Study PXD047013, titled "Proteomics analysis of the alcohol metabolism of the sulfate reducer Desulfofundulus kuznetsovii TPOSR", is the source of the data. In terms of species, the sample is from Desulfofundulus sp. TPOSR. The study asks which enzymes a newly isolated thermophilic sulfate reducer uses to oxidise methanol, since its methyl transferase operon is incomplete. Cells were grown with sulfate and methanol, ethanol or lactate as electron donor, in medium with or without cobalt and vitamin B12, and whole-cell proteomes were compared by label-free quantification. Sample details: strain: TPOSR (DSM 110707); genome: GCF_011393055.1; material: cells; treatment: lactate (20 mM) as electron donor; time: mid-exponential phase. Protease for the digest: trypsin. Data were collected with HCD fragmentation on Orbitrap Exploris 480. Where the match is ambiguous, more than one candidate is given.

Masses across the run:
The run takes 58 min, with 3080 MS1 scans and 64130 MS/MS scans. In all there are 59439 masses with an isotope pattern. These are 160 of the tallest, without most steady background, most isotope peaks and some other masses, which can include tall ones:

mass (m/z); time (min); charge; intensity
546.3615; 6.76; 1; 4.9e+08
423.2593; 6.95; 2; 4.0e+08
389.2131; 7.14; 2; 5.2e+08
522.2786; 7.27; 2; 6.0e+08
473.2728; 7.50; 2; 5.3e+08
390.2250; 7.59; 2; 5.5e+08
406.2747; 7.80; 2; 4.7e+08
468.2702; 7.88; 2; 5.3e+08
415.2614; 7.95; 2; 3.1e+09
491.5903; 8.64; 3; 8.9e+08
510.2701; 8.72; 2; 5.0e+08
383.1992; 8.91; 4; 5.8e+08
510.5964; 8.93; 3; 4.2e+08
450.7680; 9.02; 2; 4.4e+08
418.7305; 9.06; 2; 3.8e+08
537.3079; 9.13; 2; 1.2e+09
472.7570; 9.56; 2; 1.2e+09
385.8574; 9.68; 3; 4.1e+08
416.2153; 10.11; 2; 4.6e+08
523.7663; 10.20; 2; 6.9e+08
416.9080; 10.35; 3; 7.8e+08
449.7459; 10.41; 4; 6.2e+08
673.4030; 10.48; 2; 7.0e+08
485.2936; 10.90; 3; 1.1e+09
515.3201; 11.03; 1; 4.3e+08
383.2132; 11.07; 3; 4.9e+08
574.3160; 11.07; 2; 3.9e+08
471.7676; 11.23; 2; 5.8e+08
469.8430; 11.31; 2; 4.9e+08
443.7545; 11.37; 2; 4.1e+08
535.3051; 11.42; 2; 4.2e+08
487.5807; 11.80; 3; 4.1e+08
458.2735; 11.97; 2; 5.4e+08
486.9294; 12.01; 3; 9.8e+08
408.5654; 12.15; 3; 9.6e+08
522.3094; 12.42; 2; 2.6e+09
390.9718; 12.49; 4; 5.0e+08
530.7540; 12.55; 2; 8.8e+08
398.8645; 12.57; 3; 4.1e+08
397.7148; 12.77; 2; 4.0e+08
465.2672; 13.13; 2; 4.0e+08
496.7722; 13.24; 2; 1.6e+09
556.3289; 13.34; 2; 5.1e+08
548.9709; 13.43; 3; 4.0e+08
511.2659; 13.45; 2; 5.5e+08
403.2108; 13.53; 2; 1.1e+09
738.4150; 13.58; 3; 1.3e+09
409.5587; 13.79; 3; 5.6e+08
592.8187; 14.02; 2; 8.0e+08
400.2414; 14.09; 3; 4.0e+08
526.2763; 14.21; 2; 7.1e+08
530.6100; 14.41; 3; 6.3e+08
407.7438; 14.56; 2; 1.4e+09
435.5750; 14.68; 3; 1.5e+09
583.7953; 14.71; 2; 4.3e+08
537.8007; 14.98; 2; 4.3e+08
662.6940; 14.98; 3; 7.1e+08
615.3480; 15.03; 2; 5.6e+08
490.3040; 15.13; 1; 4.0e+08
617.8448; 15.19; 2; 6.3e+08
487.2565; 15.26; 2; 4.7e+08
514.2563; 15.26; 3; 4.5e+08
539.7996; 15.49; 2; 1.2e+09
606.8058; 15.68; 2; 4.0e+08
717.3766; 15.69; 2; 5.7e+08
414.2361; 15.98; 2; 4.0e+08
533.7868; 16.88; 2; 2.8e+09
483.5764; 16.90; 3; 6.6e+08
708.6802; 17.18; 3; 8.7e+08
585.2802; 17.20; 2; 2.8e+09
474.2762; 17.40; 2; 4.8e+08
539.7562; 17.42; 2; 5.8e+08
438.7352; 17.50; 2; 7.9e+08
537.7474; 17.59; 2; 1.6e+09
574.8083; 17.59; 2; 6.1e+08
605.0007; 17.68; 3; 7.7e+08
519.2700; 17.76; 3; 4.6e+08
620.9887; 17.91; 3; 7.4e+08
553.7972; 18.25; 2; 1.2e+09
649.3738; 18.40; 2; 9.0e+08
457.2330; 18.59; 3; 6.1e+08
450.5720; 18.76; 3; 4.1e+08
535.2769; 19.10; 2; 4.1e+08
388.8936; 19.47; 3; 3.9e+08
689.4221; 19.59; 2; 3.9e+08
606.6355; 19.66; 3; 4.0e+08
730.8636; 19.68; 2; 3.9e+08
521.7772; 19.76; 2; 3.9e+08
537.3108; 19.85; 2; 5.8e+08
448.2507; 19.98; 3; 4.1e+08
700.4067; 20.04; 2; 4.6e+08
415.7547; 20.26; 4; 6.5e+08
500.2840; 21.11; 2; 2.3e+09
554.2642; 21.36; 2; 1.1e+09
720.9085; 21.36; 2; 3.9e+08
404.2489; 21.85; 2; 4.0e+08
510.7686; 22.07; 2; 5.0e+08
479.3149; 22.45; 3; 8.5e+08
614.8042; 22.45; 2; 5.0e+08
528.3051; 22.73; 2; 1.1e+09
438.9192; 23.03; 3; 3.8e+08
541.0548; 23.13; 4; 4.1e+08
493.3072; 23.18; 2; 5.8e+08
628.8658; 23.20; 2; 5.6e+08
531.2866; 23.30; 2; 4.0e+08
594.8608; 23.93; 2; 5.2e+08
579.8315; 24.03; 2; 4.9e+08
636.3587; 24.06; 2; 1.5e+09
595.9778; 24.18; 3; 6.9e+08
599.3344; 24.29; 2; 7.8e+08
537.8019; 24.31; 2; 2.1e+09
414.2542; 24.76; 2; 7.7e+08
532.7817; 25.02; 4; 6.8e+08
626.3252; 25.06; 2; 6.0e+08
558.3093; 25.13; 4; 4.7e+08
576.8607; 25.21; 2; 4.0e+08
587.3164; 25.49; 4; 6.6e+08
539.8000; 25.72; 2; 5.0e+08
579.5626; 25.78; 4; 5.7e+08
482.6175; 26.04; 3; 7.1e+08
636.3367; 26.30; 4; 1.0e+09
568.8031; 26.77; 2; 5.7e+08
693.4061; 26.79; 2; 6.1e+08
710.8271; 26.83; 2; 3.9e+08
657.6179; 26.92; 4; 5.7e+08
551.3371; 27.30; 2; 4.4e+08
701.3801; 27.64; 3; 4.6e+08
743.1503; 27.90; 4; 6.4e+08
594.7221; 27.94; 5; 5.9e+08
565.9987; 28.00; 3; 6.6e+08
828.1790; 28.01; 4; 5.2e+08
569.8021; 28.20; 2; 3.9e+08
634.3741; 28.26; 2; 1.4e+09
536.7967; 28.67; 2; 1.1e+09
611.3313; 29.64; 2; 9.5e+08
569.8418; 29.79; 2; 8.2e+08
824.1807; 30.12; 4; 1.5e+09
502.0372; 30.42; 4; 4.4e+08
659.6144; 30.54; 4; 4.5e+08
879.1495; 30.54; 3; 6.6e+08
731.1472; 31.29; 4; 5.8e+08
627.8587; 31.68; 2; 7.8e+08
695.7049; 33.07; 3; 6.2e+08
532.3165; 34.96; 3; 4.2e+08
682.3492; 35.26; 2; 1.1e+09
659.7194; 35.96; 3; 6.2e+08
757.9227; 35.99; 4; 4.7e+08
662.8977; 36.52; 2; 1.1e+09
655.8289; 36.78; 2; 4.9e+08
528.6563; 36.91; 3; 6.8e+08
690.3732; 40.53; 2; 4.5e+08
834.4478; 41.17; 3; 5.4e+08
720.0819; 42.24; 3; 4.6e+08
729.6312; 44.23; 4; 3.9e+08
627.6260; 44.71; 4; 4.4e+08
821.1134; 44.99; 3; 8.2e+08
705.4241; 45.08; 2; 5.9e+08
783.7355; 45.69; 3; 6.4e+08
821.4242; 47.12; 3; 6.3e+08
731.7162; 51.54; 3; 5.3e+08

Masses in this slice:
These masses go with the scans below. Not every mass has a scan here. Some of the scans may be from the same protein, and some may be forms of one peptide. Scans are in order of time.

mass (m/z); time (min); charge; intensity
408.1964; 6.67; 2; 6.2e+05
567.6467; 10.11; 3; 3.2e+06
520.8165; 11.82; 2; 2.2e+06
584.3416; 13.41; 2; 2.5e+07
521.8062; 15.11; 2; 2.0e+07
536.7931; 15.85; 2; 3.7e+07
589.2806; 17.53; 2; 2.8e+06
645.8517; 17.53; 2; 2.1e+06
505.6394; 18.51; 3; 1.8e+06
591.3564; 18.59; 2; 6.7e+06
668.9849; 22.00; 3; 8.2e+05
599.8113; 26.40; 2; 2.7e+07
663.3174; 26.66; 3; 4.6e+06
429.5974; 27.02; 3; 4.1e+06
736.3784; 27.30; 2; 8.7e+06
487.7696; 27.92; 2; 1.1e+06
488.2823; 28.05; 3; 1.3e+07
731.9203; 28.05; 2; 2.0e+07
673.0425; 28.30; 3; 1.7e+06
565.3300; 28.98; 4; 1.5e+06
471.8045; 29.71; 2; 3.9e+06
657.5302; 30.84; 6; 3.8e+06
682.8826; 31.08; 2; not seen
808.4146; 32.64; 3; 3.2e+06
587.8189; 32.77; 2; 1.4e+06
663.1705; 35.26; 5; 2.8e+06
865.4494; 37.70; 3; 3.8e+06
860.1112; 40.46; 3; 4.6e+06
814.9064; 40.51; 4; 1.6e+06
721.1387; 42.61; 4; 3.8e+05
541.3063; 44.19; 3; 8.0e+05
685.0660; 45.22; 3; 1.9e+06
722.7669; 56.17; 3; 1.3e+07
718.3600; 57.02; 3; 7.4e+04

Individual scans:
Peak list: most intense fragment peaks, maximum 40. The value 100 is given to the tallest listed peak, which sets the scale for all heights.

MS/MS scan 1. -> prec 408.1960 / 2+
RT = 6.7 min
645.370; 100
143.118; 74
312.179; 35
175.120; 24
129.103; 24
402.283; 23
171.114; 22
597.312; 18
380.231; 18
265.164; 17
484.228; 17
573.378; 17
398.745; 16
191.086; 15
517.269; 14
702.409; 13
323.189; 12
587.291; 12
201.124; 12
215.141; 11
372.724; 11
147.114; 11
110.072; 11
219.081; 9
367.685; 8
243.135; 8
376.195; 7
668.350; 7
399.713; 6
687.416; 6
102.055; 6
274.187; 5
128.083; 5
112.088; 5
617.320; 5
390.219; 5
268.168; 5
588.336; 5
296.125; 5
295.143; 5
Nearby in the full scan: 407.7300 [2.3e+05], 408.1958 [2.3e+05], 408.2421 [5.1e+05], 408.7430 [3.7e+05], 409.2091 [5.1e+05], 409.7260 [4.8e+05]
Peptide call: M(ox)ALGDHR
Estimated probability: 99%
Next best: nothing close
Annotated peaks: 312.179 [y2]; 175.120 [y1]; 597.312 [y5]; 484.228 [y4]; 191.086 [a2]; 110.072 [H immonium]; 219.081 [b2]; 376.195 [prec-CH4SO^2]; 668.350 [y6]; 112.088 [R-NH3 immonium]; 268.168 [b3-CH4SO]

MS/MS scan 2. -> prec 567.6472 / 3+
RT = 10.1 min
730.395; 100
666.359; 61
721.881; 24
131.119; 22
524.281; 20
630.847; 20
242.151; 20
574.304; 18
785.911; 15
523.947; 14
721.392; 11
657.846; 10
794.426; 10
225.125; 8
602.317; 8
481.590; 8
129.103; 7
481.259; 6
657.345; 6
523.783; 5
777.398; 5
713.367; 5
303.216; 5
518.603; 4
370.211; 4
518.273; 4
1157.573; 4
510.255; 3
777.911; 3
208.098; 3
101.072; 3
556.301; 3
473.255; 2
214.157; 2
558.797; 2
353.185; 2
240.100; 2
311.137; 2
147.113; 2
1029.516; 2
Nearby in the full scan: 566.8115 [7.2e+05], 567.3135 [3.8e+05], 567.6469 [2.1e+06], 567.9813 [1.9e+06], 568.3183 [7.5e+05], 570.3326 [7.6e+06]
Peptide call: LQQAITTAHRYN(deam)RK
Estimated probability: 95%
Next best: nothing close
Annotated peaks: 730.395 [y12^2]; 666.359 [y11^2]; 721.881 [y12-NH3^2]; 630.847 [y10^2]; 242.151 [b2]; 574.304 [y9^2]; 785.911 [y13-NH3^2]; 721.392 [y12-H2O^2]; 657.846 [y11-NH3^2]; 794.426 [y13^2]; 225.125 [b2-NH3]; 129.103 [y1-H2O]; 523.783 [y8^2]; 303.216 [y2]; 370.211 [b3]; 777.911 [b13^2]; 101.072 [Q immonium]; 473.255 [y7^2]; 214.157 [a2]; 353.185 [b3-NH3]; 147.113 [y1]

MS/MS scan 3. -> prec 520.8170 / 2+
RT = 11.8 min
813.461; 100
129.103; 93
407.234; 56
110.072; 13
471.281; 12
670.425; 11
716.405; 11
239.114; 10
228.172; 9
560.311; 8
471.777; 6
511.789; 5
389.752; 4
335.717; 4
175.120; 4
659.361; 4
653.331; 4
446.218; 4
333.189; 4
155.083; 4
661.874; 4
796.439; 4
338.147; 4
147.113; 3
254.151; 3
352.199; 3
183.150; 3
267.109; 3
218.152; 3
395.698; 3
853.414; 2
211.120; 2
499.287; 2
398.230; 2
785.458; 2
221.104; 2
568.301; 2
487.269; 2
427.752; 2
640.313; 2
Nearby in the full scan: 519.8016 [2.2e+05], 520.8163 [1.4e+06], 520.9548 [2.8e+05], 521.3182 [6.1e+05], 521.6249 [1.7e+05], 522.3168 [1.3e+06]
Peptide call: VKPGVNLGTR
Estimated probability: 99%
Next best: nothing close
Annotated peaks: 813.461 [y8]; 407.234 [y8^2]; 471.281 [y9^2]; 716.405 [y7]; 228.172 [b2]; 560.311 [y5]; 175.120 [y1]; 333.189 [y3]; 155.083 [internal PG]; 796.439 [y8-NH3]; 254.151 [internal PGV]; 398.230 [y8-H2O^2]

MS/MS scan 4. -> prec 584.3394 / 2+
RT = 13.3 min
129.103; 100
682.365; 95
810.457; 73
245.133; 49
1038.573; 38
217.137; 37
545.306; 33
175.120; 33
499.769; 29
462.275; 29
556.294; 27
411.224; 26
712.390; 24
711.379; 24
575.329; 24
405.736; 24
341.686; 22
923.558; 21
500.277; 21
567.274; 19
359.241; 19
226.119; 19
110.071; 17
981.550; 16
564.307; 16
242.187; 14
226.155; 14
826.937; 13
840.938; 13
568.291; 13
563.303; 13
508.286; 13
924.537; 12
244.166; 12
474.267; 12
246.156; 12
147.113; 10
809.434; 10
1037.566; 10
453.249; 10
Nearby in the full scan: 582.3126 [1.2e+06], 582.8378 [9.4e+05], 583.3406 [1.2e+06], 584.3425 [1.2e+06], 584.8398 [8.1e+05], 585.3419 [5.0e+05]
Peptide call: MLIKHADLAR
Estimated probability: 99%
Next best: nothing close
Annotated peaks: 682.365 [y6]; 810.457 [y7]; 245.133 [b2]; 217.137 [a2]; 545.306 [y5]; 175.120 [y1]; 462.275 [y8^2]; 575.329 [prec-H2O^2]; 405.736 [y7^2]; 341.686 [y6^2]; 923.558 [y8]; 359.241 [y3]; 110.071 [H immonium]; 242.187 [internal IK]; 474.267 [y4]; 246.156 [y2]; 809.434 [b7]; 453.249 [b8-NH3^2]

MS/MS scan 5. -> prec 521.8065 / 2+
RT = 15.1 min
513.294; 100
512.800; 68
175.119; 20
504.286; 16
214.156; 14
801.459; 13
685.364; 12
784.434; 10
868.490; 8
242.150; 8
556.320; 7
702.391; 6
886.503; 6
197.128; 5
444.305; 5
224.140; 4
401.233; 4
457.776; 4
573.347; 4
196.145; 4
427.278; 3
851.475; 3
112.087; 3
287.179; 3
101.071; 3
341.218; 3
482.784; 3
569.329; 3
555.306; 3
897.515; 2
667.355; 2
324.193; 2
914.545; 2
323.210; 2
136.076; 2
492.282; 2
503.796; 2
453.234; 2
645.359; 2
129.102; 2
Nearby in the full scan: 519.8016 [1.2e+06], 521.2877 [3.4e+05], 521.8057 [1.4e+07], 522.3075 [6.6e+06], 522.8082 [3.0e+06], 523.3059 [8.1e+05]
Peptide call: QLVEELRR
Estimated probability: 99%
Next best: nothing close
Annotated peaks: 513.294 [prec-NH3^2]; 512.800 [prec-H2O^2]; 175.119 [y1]; 214.156 [a2]; 801.459 [y6]; 685.364 [y5-NH3]; 784.434 [y6-NH3]; 868.490 [b7]; 242.150 [b2]; 556.320 [y4-NH3]; 702.391 [y5]; 444.305 [y3]; 224.140 [b2-H2O]; 401.233 [y6^2]; 457.776 [y7^2]; 573.347 [y4]; 427.278 [y3-NH3]; 112.087 [R-NH3 immonium]; 287.179 [y4^2]; 101.071 [a1]; 341.218 [b3]; 897.515 [y7-NH3]; 324.193 [b3-NH3]; 914.545 [y7]; 323.210 [b3-H2O]; 453.234 [b4-NH3]

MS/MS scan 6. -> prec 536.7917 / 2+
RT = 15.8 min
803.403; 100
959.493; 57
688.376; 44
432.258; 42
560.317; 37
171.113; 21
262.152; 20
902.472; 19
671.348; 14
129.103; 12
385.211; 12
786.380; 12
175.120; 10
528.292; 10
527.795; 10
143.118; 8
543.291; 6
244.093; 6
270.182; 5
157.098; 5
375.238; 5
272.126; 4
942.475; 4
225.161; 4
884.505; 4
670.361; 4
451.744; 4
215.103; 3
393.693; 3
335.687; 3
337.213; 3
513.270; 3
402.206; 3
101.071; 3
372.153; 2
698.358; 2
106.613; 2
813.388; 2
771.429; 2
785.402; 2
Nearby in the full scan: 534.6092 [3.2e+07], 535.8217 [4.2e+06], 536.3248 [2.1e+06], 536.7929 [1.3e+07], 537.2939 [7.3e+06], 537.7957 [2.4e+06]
Peptide call: LGVDQQGISR
Estimated probability: 99%
Next best: nothing close
Annotated peaks: 803.403 [y7]; 959.493 [y9]; 688.376 [y6]; 432.258 [y4]; 560.317 [y5]; 171.113 [b2]; 262.152 [y2]; 902.472 [y8]; 671.348 [y6-NH3]; 129.103 [internal GV-CO]; 385.211 [b4]; 786.380 [y7-NH3]; 175.120 [y1]; 143.118 [a2]; 543.291 [y5-NH3]; 244.093 [internal DQ]; 270.182 [b3]; 157.098 [internal GV]; 375.238 [y3]; 272.126 [internal GVD]; 942.475 [y9-NH3]; 670.361 [y6-H2O]; 451.744 [y8^2]; 215.103 [internal VD]; 393.693 [y7-NH3^2]; 335.687 [y6-H2O^2]; 513.270 [b5]; 402.206 [y7^2]; 101.071 [Q immonium]; 372.153 [internal DQQ]

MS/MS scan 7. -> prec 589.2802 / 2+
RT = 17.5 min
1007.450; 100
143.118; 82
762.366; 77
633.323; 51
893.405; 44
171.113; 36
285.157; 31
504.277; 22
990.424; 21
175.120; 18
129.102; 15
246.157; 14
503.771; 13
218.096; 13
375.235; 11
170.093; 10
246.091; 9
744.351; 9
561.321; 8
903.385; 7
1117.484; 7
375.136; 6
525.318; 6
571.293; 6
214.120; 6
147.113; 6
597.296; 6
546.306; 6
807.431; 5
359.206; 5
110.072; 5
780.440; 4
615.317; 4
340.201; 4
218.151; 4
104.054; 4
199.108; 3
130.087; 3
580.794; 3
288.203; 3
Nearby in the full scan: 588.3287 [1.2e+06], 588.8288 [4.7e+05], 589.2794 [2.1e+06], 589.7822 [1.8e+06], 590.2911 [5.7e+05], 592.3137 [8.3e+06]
Peptide call: AVNMEEESLR
Estimated probability: 99%
Next best: nothing close
Annotated peaks: 1007.450 [y8]; 143.118 [a2]; 762.366 [y6]; 633.323 [y5]; 893.405 [y7]; 171.113 [b2]; 285.157 [b3]; 504.277 [y4]; 990.424 [y8-NH3]; 175.120 [y1]; 218.096 [internal NM-CO]; 375.235 [y3]; 246.091 [internal NM]; 744.351 [y6-H2O]; 375.136 [internal NME]; 214.120 [internal VN]; 615.317 [y5-H2O]; 104.054 [M immonium]; 288.203 [y2]

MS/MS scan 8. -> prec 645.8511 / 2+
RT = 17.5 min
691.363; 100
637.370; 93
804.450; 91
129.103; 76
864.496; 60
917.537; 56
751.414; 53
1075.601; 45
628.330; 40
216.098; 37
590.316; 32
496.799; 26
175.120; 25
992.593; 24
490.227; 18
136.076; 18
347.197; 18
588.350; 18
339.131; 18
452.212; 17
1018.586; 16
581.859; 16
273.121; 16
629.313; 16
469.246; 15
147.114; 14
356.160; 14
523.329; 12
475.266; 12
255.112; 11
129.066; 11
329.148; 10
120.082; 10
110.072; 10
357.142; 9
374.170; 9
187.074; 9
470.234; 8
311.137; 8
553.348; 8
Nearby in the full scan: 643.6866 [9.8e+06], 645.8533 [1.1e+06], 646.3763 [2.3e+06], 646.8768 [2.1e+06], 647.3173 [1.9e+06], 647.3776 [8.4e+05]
Peptide call: TNGTLITGSVAEK
Estimated probability: 99%
Next best: nothing close
Annotated peaks: 691.363 [y7]; 804.450 [y8]; 129.103 [y1-H2O]; 917.537 [y9]; 1075.601 [y11]; 216.098 [b2]; 590.316 [y6]; 347.197 [y3]; 1018.586 [y10]; 273.121 [b3]; 469.246 [b5-H2O]; 147.114 [y1]; 356.160 [b4-H2O]; 255.112 [b3-H2O]; 357.142 [b4-NH3]; 374.170 [b4]

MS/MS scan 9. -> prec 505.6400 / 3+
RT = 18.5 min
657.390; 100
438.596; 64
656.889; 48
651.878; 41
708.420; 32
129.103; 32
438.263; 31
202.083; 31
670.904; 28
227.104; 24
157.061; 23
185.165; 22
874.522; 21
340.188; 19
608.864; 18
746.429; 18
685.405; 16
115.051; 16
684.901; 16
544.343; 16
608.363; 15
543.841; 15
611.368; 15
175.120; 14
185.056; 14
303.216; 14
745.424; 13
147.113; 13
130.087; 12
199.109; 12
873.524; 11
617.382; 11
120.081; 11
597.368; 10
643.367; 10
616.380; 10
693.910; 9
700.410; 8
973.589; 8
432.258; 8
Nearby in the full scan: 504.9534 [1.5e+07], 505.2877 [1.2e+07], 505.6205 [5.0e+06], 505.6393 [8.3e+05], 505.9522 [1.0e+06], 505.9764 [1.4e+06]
Peptide call: VIARPFVGRPGAFK
Estimated probability: 90%
Next best: nothing close
Annotated peaks: 651.878 [y12^2]; 708.420 [y13^2]; 129.103 [y1-H2O]; 185.165 [a2]; 685.405 [b13^2 M+1]; 684.901 [b13^2]; 611.368 [b12^2]; 147.113 [y1]; 130.087 [y1-NH3]; 120.081 [F immonium]; 643.367 [y12-NH3^2]

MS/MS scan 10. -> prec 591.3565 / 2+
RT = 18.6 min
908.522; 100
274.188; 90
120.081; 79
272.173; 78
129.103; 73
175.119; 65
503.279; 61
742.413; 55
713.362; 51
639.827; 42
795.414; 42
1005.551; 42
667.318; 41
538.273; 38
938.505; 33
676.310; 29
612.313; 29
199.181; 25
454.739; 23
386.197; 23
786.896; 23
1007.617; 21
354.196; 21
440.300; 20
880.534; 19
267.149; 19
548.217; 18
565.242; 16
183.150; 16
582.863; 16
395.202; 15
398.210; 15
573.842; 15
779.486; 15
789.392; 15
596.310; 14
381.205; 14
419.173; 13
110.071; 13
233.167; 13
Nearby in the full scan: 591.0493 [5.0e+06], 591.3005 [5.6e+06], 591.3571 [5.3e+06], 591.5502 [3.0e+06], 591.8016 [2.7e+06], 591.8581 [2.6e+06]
Peptide call: LLGRPLEEVR
Estimated probability: 90%
Next best: nothing close
Annotated peaks: 908.522 [b8]; 274.188 [y2]; 175.119 [y1]; 742.413 [y6]; 938.505 [y8-NH3]; 199.181 [a2]; 440.300 [b4]; 880.534 [a8]; 779.486 [b7]

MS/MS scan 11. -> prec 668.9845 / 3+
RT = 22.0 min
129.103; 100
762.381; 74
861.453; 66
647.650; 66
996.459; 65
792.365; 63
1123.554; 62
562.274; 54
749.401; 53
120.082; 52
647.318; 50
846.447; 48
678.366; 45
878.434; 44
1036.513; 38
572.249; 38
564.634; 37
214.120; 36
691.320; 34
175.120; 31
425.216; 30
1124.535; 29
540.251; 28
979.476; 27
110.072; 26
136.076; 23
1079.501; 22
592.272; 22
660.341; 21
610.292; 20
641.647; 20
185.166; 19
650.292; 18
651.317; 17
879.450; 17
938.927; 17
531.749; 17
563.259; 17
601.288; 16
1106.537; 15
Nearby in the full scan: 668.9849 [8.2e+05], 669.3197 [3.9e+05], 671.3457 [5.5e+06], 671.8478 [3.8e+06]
Peptide call: KGNEYLGVM(ox)GFTEHSYR isolated at M+1
Estimated probability: 99%
Next best: nothing close
Annotated peaks: 762.381 [b7]; 861.453 [b8]; 647.650 [prec-CH4SO^3 M+1]; 996.459 [y8]; 792.365 [y6]; 562.274 [y4]; 120.082 [F immonium]; 647.318 [prec-CH4SO^3]; 572.249 [y9^2]; 691.320 [y5]; 175.120 [y1]; 425.216 [y3]; 540.251 [y9-CH4SO^2]; 110.072 [H immonium]; 136.076 [Y immonium]; 1079.501 [y9-CH4SO]; 592.272 [b5]; 650.292 [y11^2]

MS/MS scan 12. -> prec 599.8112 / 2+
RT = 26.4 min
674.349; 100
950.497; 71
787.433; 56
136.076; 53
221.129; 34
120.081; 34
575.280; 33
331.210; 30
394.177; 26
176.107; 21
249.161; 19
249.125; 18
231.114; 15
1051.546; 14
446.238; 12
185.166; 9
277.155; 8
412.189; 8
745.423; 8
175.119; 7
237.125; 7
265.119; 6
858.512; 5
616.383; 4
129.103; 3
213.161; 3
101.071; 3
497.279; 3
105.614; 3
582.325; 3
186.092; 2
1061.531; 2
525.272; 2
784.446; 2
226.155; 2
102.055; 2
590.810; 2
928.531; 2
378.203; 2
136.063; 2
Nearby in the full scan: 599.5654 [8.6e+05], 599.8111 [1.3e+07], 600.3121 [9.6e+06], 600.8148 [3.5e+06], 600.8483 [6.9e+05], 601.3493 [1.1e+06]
Peptide call: FTYIVEDGVR
Estimated probability: 99%
Next best: nothing close
Annotated peaks: 674.349 [y6]; 950.497 [y8]; 787.433 [y7]; 136.076 [Y immonium]; 221.129 [a2]; 120.081 [F immonium]; 575.280 [y5]; 331.210 [y3]; 394.177 [b3-H2O]; 249.161 [internal YI-CO]; 249.125 [b2]; 231.114 [b2-H2O]; 1051.546 [y9]; 446.238 [y4]; 185.166 [internal IV-CO]; 277.155 [internal YI]; 412.189 [b3]; 175.119 [y1]; 237.125 [internal TY-CO]; 265.119 [internal TY]; 213.161 [internal IV]; 497.279 [a4]; 525.272 [b4]; 102.055 [E immonium]; 590.810 [prec-H2O^2]; 378.203 [internal TYI]

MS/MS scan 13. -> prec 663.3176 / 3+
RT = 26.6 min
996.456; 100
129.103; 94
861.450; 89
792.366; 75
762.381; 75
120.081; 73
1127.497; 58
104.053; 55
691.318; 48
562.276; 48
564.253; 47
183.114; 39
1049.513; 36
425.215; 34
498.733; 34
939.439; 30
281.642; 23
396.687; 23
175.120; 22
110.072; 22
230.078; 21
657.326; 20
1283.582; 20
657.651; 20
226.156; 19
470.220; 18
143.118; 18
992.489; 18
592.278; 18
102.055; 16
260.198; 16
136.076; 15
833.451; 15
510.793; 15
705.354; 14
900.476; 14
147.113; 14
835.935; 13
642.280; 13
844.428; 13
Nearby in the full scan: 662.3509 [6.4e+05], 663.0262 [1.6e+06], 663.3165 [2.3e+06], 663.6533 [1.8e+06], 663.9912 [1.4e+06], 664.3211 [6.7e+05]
Peptide call: KGNEYLGVMGFTEHSYR
Estimated probability: 99%
Next best: nothing close
Annotated peaks: 996.456 [y8]; 861.450 [b8]; 792.366 [y6]; 762.381 [b7]; 120.081 [F immonium]; 1127.497 [y9]; 104.053 [M immonium]; 691.318 [y5]; 562.276 [y4]; 564.253 [y9^2]; 1049.513 [b10]; 425.215 [y3]; 498.733 [y8^2]; 939.439 [y7]; 281.642 [y4^2]; 396.687 [y6^2]; 175.120 [y1]; 110.072 [H immonium]; 1283.582 [y11]; 470.220 [y7^2]; 992.489 [b9]; 592.278 [b5]; 102.055 [E immonium]; 136.076 [Y immonium]; 833.451 [a8]; 705.354 [b6]; 844.428 [b8-NH3]

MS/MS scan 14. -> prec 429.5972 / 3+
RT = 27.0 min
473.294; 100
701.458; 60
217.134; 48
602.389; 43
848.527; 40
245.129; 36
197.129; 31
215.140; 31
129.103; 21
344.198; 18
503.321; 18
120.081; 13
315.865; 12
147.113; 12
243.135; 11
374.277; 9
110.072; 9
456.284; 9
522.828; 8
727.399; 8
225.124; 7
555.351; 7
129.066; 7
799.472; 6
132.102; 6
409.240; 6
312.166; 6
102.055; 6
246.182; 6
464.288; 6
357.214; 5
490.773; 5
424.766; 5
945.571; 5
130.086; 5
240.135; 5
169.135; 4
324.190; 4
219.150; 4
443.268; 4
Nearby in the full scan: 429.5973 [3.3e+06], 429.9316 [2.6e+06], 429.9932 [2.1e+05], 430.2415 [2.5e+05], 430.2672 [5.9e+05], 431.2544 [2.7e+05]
Peptide call: EIVPFVVEKVK
Estimated probability: 99%
Next best: nothing close
Annotated peaks: 473.294 [y8^2]; 701.458 [y6]; 217.134 [internal PF-CO]; 602.389 [y5]; 848.527 [y7]; 245.129 [internal PF]; 197.129 [internal VP]; 215.140 [a2]; 129.103 [y1-H2O]; 344.198 [internal VPF]; 503.321 [y4]; 120.081 [F immonium]; 315.865 [y8^3]; 147.113 [y1]; 243.135 [b2]; 374.277 [y3]; 456.284 [internal VVEK]; 522.828 [y9^2]; 225.124 [b2-H2O]; 102.055 [a1]; 246.182 [y2]; 464.288 [y8-H2O^2]; 357.214 [internal VEK]; 424.766 [y7^2]; 945.571 [y8]; 130.086 [y1-NH3]; 169.135 [internal VP-CO]; 324.190 [b3-H2O]; 443.268 [internal VPFV]

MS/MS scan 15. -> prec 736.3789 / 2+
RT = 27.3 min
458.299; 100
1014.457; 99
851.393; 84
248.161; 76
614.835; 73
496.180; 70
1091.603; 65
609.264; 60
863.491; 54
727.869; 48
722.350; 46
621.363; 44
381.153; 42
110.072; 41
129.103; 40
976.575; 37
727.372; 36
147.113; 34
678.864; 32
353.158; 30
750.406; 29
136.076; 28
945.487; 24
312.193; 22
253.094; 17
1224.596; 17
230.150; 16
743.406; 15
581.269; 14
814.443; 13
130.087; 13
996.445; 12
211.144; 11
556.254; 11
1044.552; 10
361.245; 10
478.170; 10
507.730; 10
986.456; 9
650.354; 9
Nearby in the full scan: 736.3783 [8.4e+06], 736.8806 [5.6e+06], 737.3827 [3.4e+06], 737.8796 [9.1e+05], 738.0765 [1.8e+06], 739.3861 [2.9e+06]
Peptide call: ELGQVMAGPDIVSR
Estimated probability: 90%
Next best: nothing close
Annotated peaks: 727.869 [prec-NH3^2]; 727.372 [prec-H2O^2]; 945.487 [y9]; 743.406 [y7]; 814.443 [y8]; 1044.552 [y10]

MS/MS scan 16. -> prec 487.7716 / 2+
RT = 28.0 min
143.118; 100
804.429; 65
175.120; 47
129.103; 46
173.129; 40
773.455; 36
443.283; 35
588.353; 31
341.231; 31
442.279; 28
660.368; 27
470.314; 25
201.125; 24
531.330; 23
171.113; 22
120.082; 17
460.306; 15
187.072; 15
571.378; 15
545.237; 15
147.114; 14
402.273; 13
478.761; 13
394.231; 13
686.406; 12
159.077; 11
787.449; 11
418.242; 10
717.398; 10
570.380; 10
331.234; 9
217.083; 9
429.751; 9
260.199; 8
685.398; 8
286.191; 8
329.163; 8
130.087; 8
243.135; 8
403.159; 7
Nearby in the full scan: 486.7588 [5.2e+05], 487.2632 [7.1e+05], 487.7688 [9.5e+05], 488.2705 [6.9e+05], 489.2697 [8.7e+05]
Peptide call: GLSEWAAIK
Estimated probability: 99%
Next best: nothing close
Annotated peaks: 143.118 [a2]; 804.429 [y7]; 129.103 [y1-H2O]; 588.353 [y5]; 171.113 [b2]; 147.114 [y1]; 402.273 [y4]; 478.761 [prec-H2O^2]; 717.398 [y6]; 331.234 [y3]; 260.199 [y2]; 329.163 [internal WAA]; 130.087 [y1-NH3]

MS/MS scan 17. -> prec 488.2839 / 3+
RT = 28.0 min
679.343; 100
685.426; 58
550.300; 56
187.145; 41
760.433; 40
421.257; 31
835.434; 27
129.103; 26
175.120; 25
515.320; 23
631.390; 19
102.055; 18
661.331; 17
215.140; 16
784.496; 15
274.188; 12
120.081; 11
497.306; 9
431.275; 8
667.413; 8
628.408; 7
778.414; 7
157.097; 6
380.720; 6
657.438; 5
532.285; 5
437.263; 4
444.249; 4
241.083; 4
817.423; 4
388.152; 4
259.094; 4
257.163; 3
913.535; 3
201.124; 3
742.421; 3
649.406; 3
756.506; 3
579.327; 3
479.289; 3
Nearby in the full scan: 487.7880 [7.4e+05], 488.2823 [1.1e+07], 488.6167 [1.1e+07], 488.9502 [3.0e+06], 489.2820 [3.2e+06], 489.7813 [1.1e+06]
Peptide call: KLVSSLGVEEFVR
Estimated probability: 99%
Next best: nothing close
Annotated peaks: 679.343 [y5]; 685.426 [b7]; 550.300 [y4]; 421.257 [y3]; 835.434 [y7]; 129.103 [internal GV-CO]; 175.120 [y1]; 515.320 [b5]; 102.055 [E immonium]; 661.331 [y5-H2O]; 784.496 [b8]; 274.188 [y2]; 120.081 [F immonium]; 497.306 [b5-H2O]; 667.413 [b7-H2O]; 628.408 [b6]; 778.414 [y6]; 157.097 [internal GV]; 532.285 [y4-H2O]; 241.083 [internal EE-H2O]; 817.423 [y7-H2O]; 259.094 [internal EE]; 257.163 [y2-NH3]; 913.535 [b9]; 201.124 [internal SL]

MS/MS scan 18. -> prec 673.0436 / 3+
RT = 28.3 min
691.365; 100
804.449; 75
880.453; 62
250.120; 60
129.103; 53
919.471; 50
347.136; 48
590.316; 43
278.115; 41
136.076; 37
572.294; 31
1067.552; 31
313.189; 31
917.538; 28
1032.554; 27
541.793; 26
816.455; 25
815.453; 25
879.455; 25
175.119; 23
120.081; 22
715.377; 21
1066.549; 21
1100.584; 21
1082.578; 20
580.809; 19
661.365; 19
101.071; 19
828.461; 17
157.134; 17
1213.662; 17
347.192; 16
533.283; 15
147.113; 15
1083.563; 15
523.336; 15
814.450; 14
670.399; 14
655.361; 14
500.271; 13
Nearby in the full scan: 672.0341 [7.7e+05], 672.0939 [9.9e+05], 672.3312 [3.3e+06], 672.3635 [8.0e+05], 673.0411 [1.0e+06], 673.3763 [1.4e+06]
Against scan 8, the neutral mass is about 726.42 Da heavier. Shared peaks include scan 8's y1, y3, y6, y7, y8 and y9. Moved by the same mass: that scan's b4 to 1100.584 (b11 here).
Peptide call: GLRPVFGTNGTLITGSVAEK
Estimated probability: 99%
Next best: nothing close
Annotated peaks: 691.365 [y7]; 804.449 [y8]; 129.103 [y1-H2O]; 590.316 [y6]; 572.294 [y6-H2O]; 917.538 [y9]; 541.793 [b11-H2O^2]; 120.081 [F immonium]; 1100.584 [b11]; 1082.578 [b11-H2O]; 828.461 [b8]; 1213.662 [b12]; 347.192 [y3]; 533.283 [y5]; 147.113 [y1]; 1083.563 [b11-NH3]; 523.336 [b5]; 670.399 [b6]; 655.361 [b13-NH3^2]; 500.271 [b10^2]

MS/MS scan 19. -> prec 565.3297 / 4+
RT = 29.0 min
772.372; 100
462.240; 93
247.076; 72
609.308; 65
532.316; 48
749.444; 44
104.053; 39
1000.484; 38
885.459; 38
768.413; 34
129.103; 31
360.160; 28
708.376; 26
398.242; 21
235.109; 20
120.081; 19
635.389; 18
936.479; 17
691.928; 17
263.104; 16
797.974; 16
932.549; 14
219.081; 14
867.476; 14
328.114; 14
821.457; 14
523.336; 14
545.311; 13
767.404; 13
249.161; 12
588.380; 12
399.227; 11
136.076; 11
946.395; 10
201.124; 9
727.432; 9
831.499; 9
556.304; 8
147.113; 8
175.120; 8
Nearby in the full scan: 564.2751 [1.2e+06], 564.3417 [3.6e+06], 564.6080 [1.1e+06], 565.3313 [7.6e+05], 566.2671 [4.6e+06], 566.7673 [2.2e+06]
Against scan 18, this peptide measures about 241.18 Da heavier. The peaks in common include scan 18's b5 and y1. Moved by the same mass: that scan's y3 to 588.380 (y5 here), y6 to 831.499 (y8 here), y7 to 932.549 (y9 here).
Peptide call: GLRPVFGTNGTLITGSVAEKLK
Estimated probability: 90%
Next best: nothing close
Annotated peaks: 129.103 [y1-H2O]; 120.081 [F immonium]; 932.549 [y9]; 523.336 [b5]; 588.380 [y5]; 727.432 [b7]; 831.499 [y8]; 147.113 [y1]
Probable second peptide in the scan: MDIYFPM(ox)AK, 2+, precursor 566.27. Ions: 247.076 [b2]; 360.160 [b3]; 462.240 [y4]; 609.308 [y5]; 772.372 [y6]; 885.459 [y7]; 1000.484 [y8]

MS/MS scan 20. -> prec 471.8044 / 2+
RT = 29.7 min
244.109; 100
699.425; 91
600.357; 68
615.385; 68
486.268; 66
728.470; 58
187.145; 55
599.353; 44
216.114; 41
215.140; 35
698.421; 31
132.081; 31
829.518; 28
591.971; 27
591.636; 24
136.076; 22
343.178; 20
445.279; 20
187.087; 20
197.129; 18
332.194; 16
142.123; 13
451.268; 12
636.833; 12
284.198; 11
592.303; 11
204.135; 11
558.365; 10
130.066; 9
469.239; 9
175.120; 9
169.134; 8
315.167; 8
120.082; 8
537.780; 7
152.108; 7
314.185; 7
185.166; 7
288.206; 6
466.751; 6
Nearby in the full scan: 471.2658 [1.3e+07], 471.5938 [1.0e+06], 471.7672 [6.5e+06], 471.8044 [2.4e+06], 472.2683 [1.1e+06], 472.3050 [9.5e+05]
Peptide call: LTLGLLQGK
Estimated probability: 99%
Next best: nothing close
Annotated peaks: 615.385 [y6]; 728.470 [y7]; 187.145 [a2]; 215.140 [b2]; 829.518 [y8]; 445.279 [y4]; 197.129 [b2-H2O]; 332.194 [y3]; 284.198 [internal LGL]; 204.135 [y2]; 558.365 [y5]; 315.167 [y3-NH3]; 314.185 [y3-H2O]

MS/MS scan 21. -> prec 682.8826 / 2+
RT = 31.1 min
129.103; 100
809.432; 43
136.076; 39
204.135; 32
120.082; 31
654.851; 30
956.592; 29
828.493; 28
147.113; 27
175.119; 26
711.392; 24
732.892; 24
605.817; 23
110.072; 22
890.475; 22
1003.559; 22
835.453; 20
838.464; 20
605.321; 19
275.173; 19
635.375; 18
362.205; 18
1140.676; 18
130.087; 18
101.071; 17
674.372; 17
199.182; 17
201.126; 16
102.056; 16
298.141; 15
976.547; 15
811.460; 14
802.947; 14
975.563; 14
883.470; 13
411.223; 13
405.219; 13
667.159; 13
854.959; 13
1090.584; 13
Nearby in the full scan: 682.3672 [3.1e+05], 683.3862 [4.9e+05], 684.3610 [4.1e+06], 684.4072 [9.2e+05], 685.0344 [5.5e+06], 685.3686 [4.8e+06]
Peptide call: AYRDLLSALSAGK
Estimated probability: 90%
Next best: nothing close
Annotated peaks: 129.103 [y1-H2O]; 136.076 [Y immonium]; 204.135 [y2]; 147.113 [y1]; 890.475 [b8]; 1003.559 [b9]; 275.173 [y3]; 362.205 [y4]; 130.087 [y1-NH3]; 674.372 [prec-NH3^2]; 975.563 [a9]; 1090.584 [b10]

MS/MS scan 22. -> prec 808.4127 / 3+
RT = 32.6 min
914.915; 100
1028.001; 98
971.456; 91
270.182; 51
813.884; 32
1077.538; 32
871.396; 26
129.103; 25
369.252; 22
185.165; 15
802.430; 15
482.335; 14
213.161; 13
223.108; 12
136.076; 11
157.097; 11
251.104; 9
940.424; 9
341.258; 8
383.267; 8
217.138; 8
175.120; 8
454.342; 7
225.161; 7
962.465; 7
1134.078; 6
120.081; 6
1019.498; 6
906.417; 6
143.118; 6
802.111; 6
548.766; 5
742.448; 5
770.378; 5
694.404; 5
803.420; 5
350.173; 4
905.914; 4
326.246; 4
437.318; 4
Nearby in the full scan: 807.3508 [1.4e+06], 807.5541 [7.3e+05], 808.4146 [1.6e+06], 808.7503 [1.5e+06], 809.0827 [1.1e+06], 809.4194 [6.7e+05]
Peptide call: GVLVLLSDSTNVERPGYTMSER
Estimated probability: 99%
Next best: nothing close
Annotated peaks: 914.915 [y16^2]; 1028.001 [y18^2]; 971.456 [y17^2]; 270.182 [b3]; 813.884 [y14^2]; 1077.538 [y19^2]; 871.396 [y15^2]; 129.103 [a2]; 369.252 [b4]; 185.165 [internal VL-CO]; 482.335 [b5]; 213.161 [internal VL]; 136.076 [Y immonium]; 157.097 [b2]; 940.424 [y8]; 341.258 [a4]; 175.120 [y1]; 454.342 [a5]; 1134.078 [y20^2]; 906.417 [y16-H2O^2 M+1]; 548.766 [y9^2]; 905.914 [y16-H2O^2]; 326.246 [internal LVL]

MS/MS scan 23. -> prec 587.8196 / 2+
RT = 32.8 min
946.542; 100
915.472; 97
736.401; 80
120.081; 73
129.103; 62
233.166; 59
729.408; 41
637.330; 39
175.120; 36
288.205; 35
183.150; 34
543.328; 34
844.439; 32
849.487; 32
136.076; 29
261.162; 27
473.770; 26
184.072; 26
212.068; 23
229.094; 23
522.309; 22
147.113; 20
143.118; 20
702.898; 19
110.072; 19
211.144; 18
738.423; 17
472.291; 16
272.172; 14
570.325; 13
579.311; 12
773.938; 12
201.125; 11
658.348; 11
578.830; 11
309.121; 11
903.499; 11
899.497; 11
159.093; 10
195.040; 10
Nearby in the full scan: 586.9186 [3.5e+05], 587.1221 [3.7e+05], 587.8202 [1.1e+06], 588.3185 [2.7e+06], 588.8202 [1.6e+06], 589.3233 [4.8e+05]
Peptide call: NNPIVDSFIR
Estimated probability: 99%
Next best: nothing close
Annotated peaks: 946.542 [y8]; 736.401 [y6]; 120.081 [F immonium]; 637.330 [y5]; 175.120 [y1]; 288.205 [y2]; 183.150 [internal PI-CO]; 849.487 [y7]; 473.770 [y8^2]; 212.068 [b2-NH3]; 229.094 [b2]; 522.309 [y4]; 211.144 [internal PI]; 579.311 [prec-NH3^2]; 309.121 [b3-NH3]
Probable second peptide in the scan: FLADWATVPR, 2+, precursor 588.32. Ions: 261.162 [b2]; 272.172 [y2]; 472.291 [y4]; 543.328 [y5]; 729.408 [y6]; 844.439 [y7]; 915.472 [y8]

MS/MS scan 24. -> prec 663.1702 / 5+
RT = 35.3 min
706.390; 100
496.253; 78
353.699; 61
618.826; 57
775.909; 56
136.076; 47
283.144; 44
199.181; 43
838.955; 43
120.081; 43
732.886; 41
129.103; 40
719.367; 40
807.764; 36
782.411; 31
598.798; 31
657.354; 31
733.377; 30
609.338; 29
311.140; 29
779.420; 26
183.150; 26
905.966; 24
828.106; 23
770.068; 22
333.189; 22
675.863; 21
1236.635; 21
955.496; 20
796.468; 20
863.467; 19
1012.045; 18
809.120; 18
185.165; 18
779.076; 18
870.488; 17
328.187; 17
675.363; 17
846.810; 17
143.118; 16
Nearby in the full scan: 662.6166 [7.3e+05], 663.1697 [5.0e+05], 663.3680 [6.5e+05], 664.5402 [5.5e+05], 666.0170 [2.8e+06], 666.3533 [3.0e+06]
Peptide call: GIVLTHGHEDHIGALPYVLKQLNVPIYGTR isolated at M+1
Estimated probability: 85%
Next best: nothing close
Annotated peaks: 706.390 [y6]; 496.253 [y4]; 353.699 [y6^2]; 775.909 [b15^2]; 136.076 [Y immonium]; 719.367 [b14^2]; 598.798 [b11^2]; 609.338 [y5]; 905.966 [b17^2]; 333.189 [y3]; 955.496 [b18^2]; 1012.045 [b19^2]; 143.118 [a2]

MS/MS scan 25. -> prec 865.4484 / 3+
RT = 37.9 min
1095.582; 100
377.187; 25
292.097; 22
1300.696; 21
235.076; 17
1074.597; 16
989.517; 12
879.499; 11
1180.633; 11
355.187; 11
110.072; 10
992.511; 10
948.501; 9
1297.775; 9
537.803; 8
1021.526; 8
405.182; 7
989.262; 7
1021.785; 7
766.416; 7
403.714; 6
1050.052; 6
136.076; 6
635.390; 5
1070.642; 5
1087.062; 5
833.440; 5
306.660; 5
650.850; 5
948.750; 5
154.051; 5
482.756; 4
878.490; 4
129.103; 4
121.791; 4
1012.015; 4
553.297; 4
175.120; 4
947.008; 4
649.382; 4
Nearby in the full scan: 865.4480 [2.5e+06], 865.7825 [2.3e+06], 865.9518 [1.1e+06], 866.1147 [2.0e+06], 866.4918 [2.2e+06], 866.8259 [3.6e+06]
Peptide call: SM(ox)GIPAENIFVAENGQVLEFTRR
Estimated probability: 90%
Next best: nothing close
Annotated peaks: 1095.582 [y19^2]; 377.187 [a4]; 292.097 [b3]; 235.076 [b2]; 1180.633 [y21^2]; 405.182 [b4]; 1087.062 [y19-NH3^2]; 833.440 [y14^2]; 175.120 [y1]; 947.008 [y16^2]

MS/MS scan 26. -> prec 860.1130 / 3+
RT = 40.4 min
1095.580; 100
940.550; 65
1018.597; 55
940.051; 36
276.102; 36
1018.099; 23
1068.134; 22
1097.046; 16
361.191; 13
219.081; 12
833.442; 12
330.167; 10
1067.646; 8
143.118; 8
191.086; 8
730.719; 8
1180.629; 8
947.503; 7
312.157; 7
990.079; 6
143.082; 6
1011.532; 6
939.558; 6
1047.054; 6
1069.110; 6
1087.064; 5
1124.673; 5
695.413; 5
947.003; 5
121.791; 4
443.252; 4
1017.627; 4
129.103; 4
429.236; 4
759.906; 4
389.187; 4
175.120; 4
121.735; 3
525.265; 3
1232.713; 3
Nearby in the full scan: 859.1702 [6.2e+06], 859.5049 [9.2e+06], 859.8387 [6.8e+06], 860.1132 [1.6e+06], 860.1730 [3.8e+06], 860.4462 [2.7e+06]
Compared with scan 25, this peptide measures about 16.01 Da lighter. The peaks in common include that scan's y1, y14^2, y16^2, y19^2 and y21^2.
Peptide call: SMGIPAENIFVAENGQVLEFTRR
Estimated probability: 90%
Next best: nothing close
Annotated peaks: 1095.580 [y19^2]; 276.102 [b3]; 361.191 [a4]; 219.081 [b2]; 833.442 [y14^2]; 191.086 [a2]; 1180.629 [y21^2]; 947.503 [y16^2 M+1]; 1011.532 [y17^2]; 1047.054 [y18^2]; 1087.064 [y19-NH3^2]; 947.003 [y16^2]; 759.906 [y13^2]; 389.187 [b4]; 175.120 [y1]

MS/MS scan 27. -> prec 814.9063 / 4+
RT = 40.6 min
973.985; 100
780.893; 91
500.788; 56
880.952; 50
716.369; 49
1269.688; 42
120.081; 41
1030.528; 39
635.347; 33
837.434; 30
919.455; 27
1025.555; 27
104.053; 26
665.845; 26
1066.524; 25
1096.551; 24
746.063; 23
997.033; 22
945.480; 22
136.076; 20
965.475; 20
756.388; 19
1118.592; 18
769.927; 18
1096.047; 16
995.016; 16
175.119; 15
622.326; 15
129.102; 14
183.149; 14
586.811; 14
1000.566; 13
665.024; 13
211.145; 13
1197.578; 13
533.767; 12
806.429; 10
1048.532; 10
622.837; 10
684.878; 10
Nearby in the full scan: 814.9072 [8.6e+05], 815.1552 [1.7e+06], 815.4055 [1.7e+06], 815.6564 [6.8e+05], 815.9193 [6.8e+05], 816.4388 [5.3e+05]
Peptide call: LTAEQAAAYFMLGESIETSAGDPTRAGQSKR
Estimated probability: 99%
Next best: nothing close
Annotated peaks: 973.985 [y19^2]; 780.893 [y15^2]; 500.788 [y9^2]; 880.952 [y17^2]; 716.369 [y14^2]; 120.081 [F immonium]; 1030.528 [y20^2]; 837.434 [y16^2]; 919.455 [b9]; 104.053 [M immonium]; 665.845 [y13^2]; 1066.524 [b10]; 1096.551 [y21^2 M+1]; 945.480 [y18^2]; 136.076 [Y immonium]; 965.475 [y19-NH3^2]; 756.388 [b8]; 1096.047 [y21^2]; 175.119 [y1]; 622.326 [y12^2]; 586.811 [y11^2]; 1000.566 [y9]; 1197.578 [b11]

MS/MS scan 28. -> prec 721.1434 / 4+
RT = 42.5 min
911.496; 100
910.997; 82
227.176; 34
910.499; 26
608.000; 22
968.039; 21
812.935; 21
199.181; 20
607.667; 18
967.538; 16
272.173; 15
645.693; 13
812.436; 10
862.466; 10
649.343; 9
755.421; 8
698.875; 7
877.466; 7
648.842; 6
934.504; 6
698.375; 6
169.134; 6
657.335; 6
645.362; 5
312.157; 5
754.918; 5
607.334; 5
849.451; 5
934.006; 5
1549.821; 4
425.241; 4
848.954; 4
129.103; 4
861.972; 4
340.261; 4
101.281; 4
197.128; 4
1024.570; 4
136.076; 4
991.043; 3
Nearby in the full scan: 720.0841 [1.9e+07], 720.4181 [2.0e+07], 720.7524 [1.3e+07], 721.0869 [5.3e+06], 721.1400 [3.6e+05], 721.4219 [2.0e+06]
Peptide call: REVGTNPFIIGPEEEEGNRLLEILR isolated at M+1
Estimated probability: 60%
Next best: nothing close
Annotated peaks: 877.466 [y15^2]; 934.504 [y16^2 M+1]; 657.335 [b6]; 849.451 [y14^2 M+1]; 934.006 [y16^2]; 848.954 [y14^2]

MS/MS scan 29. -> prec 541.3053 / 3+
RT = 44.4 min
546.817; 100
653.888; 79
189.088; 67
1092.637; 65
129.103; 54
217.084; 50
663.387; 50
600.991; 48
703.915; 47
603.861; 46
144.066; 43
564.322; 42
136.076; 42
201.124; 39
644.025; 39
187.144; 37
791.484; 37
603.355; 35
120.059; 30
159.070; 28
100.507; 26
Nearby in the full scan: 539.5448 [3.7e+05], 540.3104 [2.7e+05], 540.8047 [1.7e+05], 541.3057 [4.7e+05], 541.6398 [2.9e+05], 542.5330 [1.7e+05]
Peptide call: DTVTIGPFKVEFIR
Estimated probability: 99%
Next best: nothing close
Annotated peaks: 546.817 [y9^2]; 653.888 [y11^2]; 189.088 [a2]; 1092.637 [y9]; 217.084 [b2]; 663.387 [y5]; 603.861 [y10^2 M+1]; 564.322 [y4]; 201.124 [internal TV]; 791.484 [y6]; 603.355 [y10^2]

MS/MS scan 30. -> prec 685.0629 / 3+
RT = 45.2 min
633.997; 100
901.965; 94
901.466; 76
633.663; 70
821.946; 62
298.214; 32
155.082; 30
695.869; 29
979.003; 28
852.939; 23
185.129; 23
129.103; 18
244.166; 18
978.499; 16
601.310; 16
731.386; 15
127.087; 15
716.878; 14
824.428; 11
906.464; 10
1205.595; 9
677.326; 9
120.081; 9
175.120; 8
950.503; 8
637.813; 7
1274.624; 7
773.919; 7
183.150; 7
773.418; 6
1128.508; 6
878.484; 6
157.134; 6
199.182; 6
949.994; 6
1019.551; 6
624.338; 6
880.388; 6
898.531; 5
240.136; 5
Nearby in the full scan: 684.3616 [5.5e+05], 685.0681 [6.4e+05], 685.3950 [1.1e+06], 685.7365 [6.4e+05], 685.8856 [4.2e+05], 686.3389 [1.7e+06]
Peptide call: LALIPLGGLGEIGKNMMAVR
Estimated probability: 90%
Next best: nothing close
Annotated peaks: 821.946 [y16^2]; 298.214 [b3]; 185.129 [b2]; 716.878 [y14^2]; 906.464 [y8]; 175.120 [y1]; 773.919 [y15^2 M+1]; 773.418 [y15^2]; 878.484 [y17^2]; 157.134 [a2]; 1019.551 [y9]

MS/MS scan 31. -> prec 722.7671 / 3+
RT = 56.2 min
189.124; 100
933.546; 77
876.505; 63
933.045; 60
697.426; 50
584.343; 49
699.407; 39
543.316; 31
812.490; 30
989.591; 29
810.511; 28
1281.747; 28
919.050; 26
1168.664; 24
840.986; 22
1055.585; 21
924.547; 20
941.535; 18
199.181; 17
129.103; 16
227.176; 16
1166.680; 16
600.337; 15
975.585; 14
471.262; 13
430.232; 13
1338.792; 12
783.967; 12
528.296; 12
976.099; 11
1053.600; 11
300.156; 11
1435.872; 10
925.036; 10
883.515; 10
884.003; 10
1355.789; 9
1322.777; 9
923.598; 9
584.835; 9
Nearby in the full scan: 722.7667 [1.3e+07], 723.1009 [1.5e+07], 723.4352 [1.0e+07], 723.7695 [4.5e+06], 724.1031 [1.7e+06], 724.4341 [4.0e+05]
Peptide call: unknown

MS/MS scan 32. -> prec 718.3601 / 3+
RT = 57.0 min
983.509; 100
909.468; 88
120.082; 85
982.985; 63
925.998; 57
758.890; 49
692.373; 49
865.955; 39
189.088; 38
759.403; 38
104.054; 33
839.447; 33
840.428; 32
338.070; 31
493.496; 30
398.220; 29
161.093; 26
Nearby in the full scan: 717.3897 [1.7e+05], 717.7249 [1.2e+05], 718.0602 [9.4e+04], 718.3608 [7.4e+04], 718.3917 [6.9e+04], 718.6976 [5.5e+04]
Peptide call: STFSDVAATVAELFGLSYPR and a sodium ion in place of a proton (+21.982 Da), position not fixed by the fragments
Estimated probability: 40%
Next best: nothing close
Annotated peaks: 909.468 [y17^2]; 120.082 [F immonium]; 982.985 [y18^2]; 758.890 [y14^2]; 692.373 [y6]; 865.955 [y16^2]; 189.088 [b2]; 839.447 [y7]; 161.093 [a2]

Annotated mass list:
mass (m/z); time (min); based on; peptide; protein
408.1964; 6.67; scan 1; M(ox)ALGDHR; rnj
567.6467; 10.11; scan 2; LQQAITTAHRYN(deam)RK; a variant or close relative of rnj
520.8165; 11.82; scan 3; VKPGVNLGTR; deoB
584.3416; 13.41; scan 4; MLIKHADLAR; rnj
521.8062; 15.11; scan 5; QLVEELRR; phosphoenolpyruvate carboxykinase (ATP) (A0A1M6G6F9)
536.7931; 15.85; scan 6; LGVDQQGISR; phosphoenolpyruvate carboxykinase (ATP) (A0A1M6G6F9)
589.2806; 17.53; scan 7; AVNMEEESLR; Putative heme d1 biosynthesis radical SAM protein NirJ2 (A0A1M6L7A9)
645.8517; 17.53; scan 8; TNGTLITGSVAEK; Putative heme d1 biosynthesis radical SAM protein NirJ2 (A0A1M6L7A9)
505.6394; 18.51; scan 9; VIARPFVGRPGAFK; deoB
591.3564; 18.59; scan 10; LLGRPLEEVR; nnrD
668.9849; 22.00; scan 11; KGNEYLGVM(ox)GFTEHSYR isolated at M+1; Metal dependent phosphohydrolase (A0A1M6H7P5)
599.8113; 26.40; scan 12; FTYIVEDGVR; phosphoenolpyruvate carboxykinase (ATP) (A0A1M6G6F9)
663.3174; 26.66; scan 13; KGNEYLGVMGFTEHSYR; Metal dependent phosphohydrolase (A0A1M6H7P5)
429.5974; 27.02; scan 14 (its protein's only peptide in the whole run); EIVPFVVEKVK; Nicotinamidase/pyrazinamidase (A0A1M6DL03) (rests on one peptide)
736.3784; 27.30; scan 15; ELGQVMAGPDIVSR; rnj
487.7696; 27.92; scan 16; GLSEWAAIK; rnj
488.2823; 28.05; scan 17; KLVSSLGVEEFVR; Molybdopterin molybdenumtransferase (A0A6N7ILB3)
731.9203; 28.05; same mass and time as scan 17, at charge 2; KLVSSLGVEEFVR; Molybdopterin molybdenumtransferase (A0A6N7ILB3)
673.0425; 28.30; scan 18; GLRPVFGTNGTLITGSVAEK; Putative heme d1 biosynthesis radical SAM protein NirJ2 (A0A1M6L7A9)
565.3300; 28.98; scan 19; GLRPVFGTNGTLITGSVAEKLK; Putative heme d1 biosynthesis radical SAM protein NirJ2 (A0A1M6L7A9)
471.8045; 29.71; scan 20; LTLGLLQGK; rnj
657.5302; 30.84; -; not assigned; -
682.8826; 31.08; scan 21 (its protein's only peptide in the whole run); AYRDLLSALSAGK; Vancomycin resistance protein YoaR, contains peptidoglycan-binding and VanW domains (A0A1M6ICK5) (rests on one peptide)
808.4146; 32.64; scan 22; GVLVLLSDSTNVERPGYTMSER; rnj
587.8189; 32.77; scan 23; NNPIVDSFIR; Metal dependent phosphohydrolase (A0A1M6H7P5)
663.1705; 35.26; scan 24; GIVLTHGHEDHIGALPYVLKQLNVPIYGTR isolated at M+1; rnj
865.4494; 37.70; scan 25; SM(ox)GIPAENIFVAENGQVLEFTRR; rnj
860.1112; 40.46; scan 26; SMGIPAENIFVAENGQVLEFTRR; rnj
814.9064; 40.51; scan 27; LTAEQAAAYFMLGESIETSAGDPTRAGQSKR; phosphoenolpyruvate carboxykinase (ATP) (A0A1M6G6F9)
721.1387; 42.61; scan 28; REVGTNPFIIGPEEEEGNRLLEILR isolated at M+1 (uncertain); phosphoenolpyruvate carboxykinase (ATP) (A0A1M6G6F9), if the peptide is right
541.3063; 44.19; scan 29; DTVTIGPFKVEFIR; rnj
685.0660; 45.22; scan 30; LALIPLGGLGEIGKNMMAVR; rnj
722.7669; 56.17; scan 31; not assigned; -
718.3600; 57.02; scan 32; STFSDVAATVAELFGLSYPR, carrying a sodium ion in place of a proton (+21.982 Da) at an undetermined site (only a guess); deoB, if the peptide is right

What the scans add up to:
- Scans 1, 2, 4, 15, 16, 20, 22, 24, 25, 26, 29 and 30: 11 peptides of Ribonuclease J (rnj, A0A1M6B740, Desulfofundulus thermosubterraneus) or of its close relatives.
- Scans 3 and 9: 2 peptides of Phosphopentomutase (deoB, A0A1M6I8C2, Desulfofundulus thermosubterraneus). These scans cover residues 194-207 and 353-362 of its 393 residues. Scan 32 may belong here too.
- Scans 5, 6, 12 and 27: 4 peptides of phosphoenolpyruvate carboxykinase (ATP) (SAMN02745219_01648, A0A1M6G6F9, Desulfofundulus thermosubterraneus). These scans cover residues 51-70, 347-377 and 481-488 of its 513 residues. Scan 28 may belong here too.
- Scans 7, 8, 18 and 19: 4 peptides of Putative heme d1 biosynthesis radical SAM protein NirJ2 (SAMN02745219_03071, A0A1M6L7A9, Desulfofundulus thermosubterraneus). These scans cover residues 74-95 and 181-190 of its 333 residues.
- Scans 11, 13 and 23: 2 peptides of Metal dependent phosphohydrolase (SAMN02745219_01930, A0A1M6H7P5, Desulfofundulus thermosubterraneus). These scans cover residues 9-35 of its 219 residues.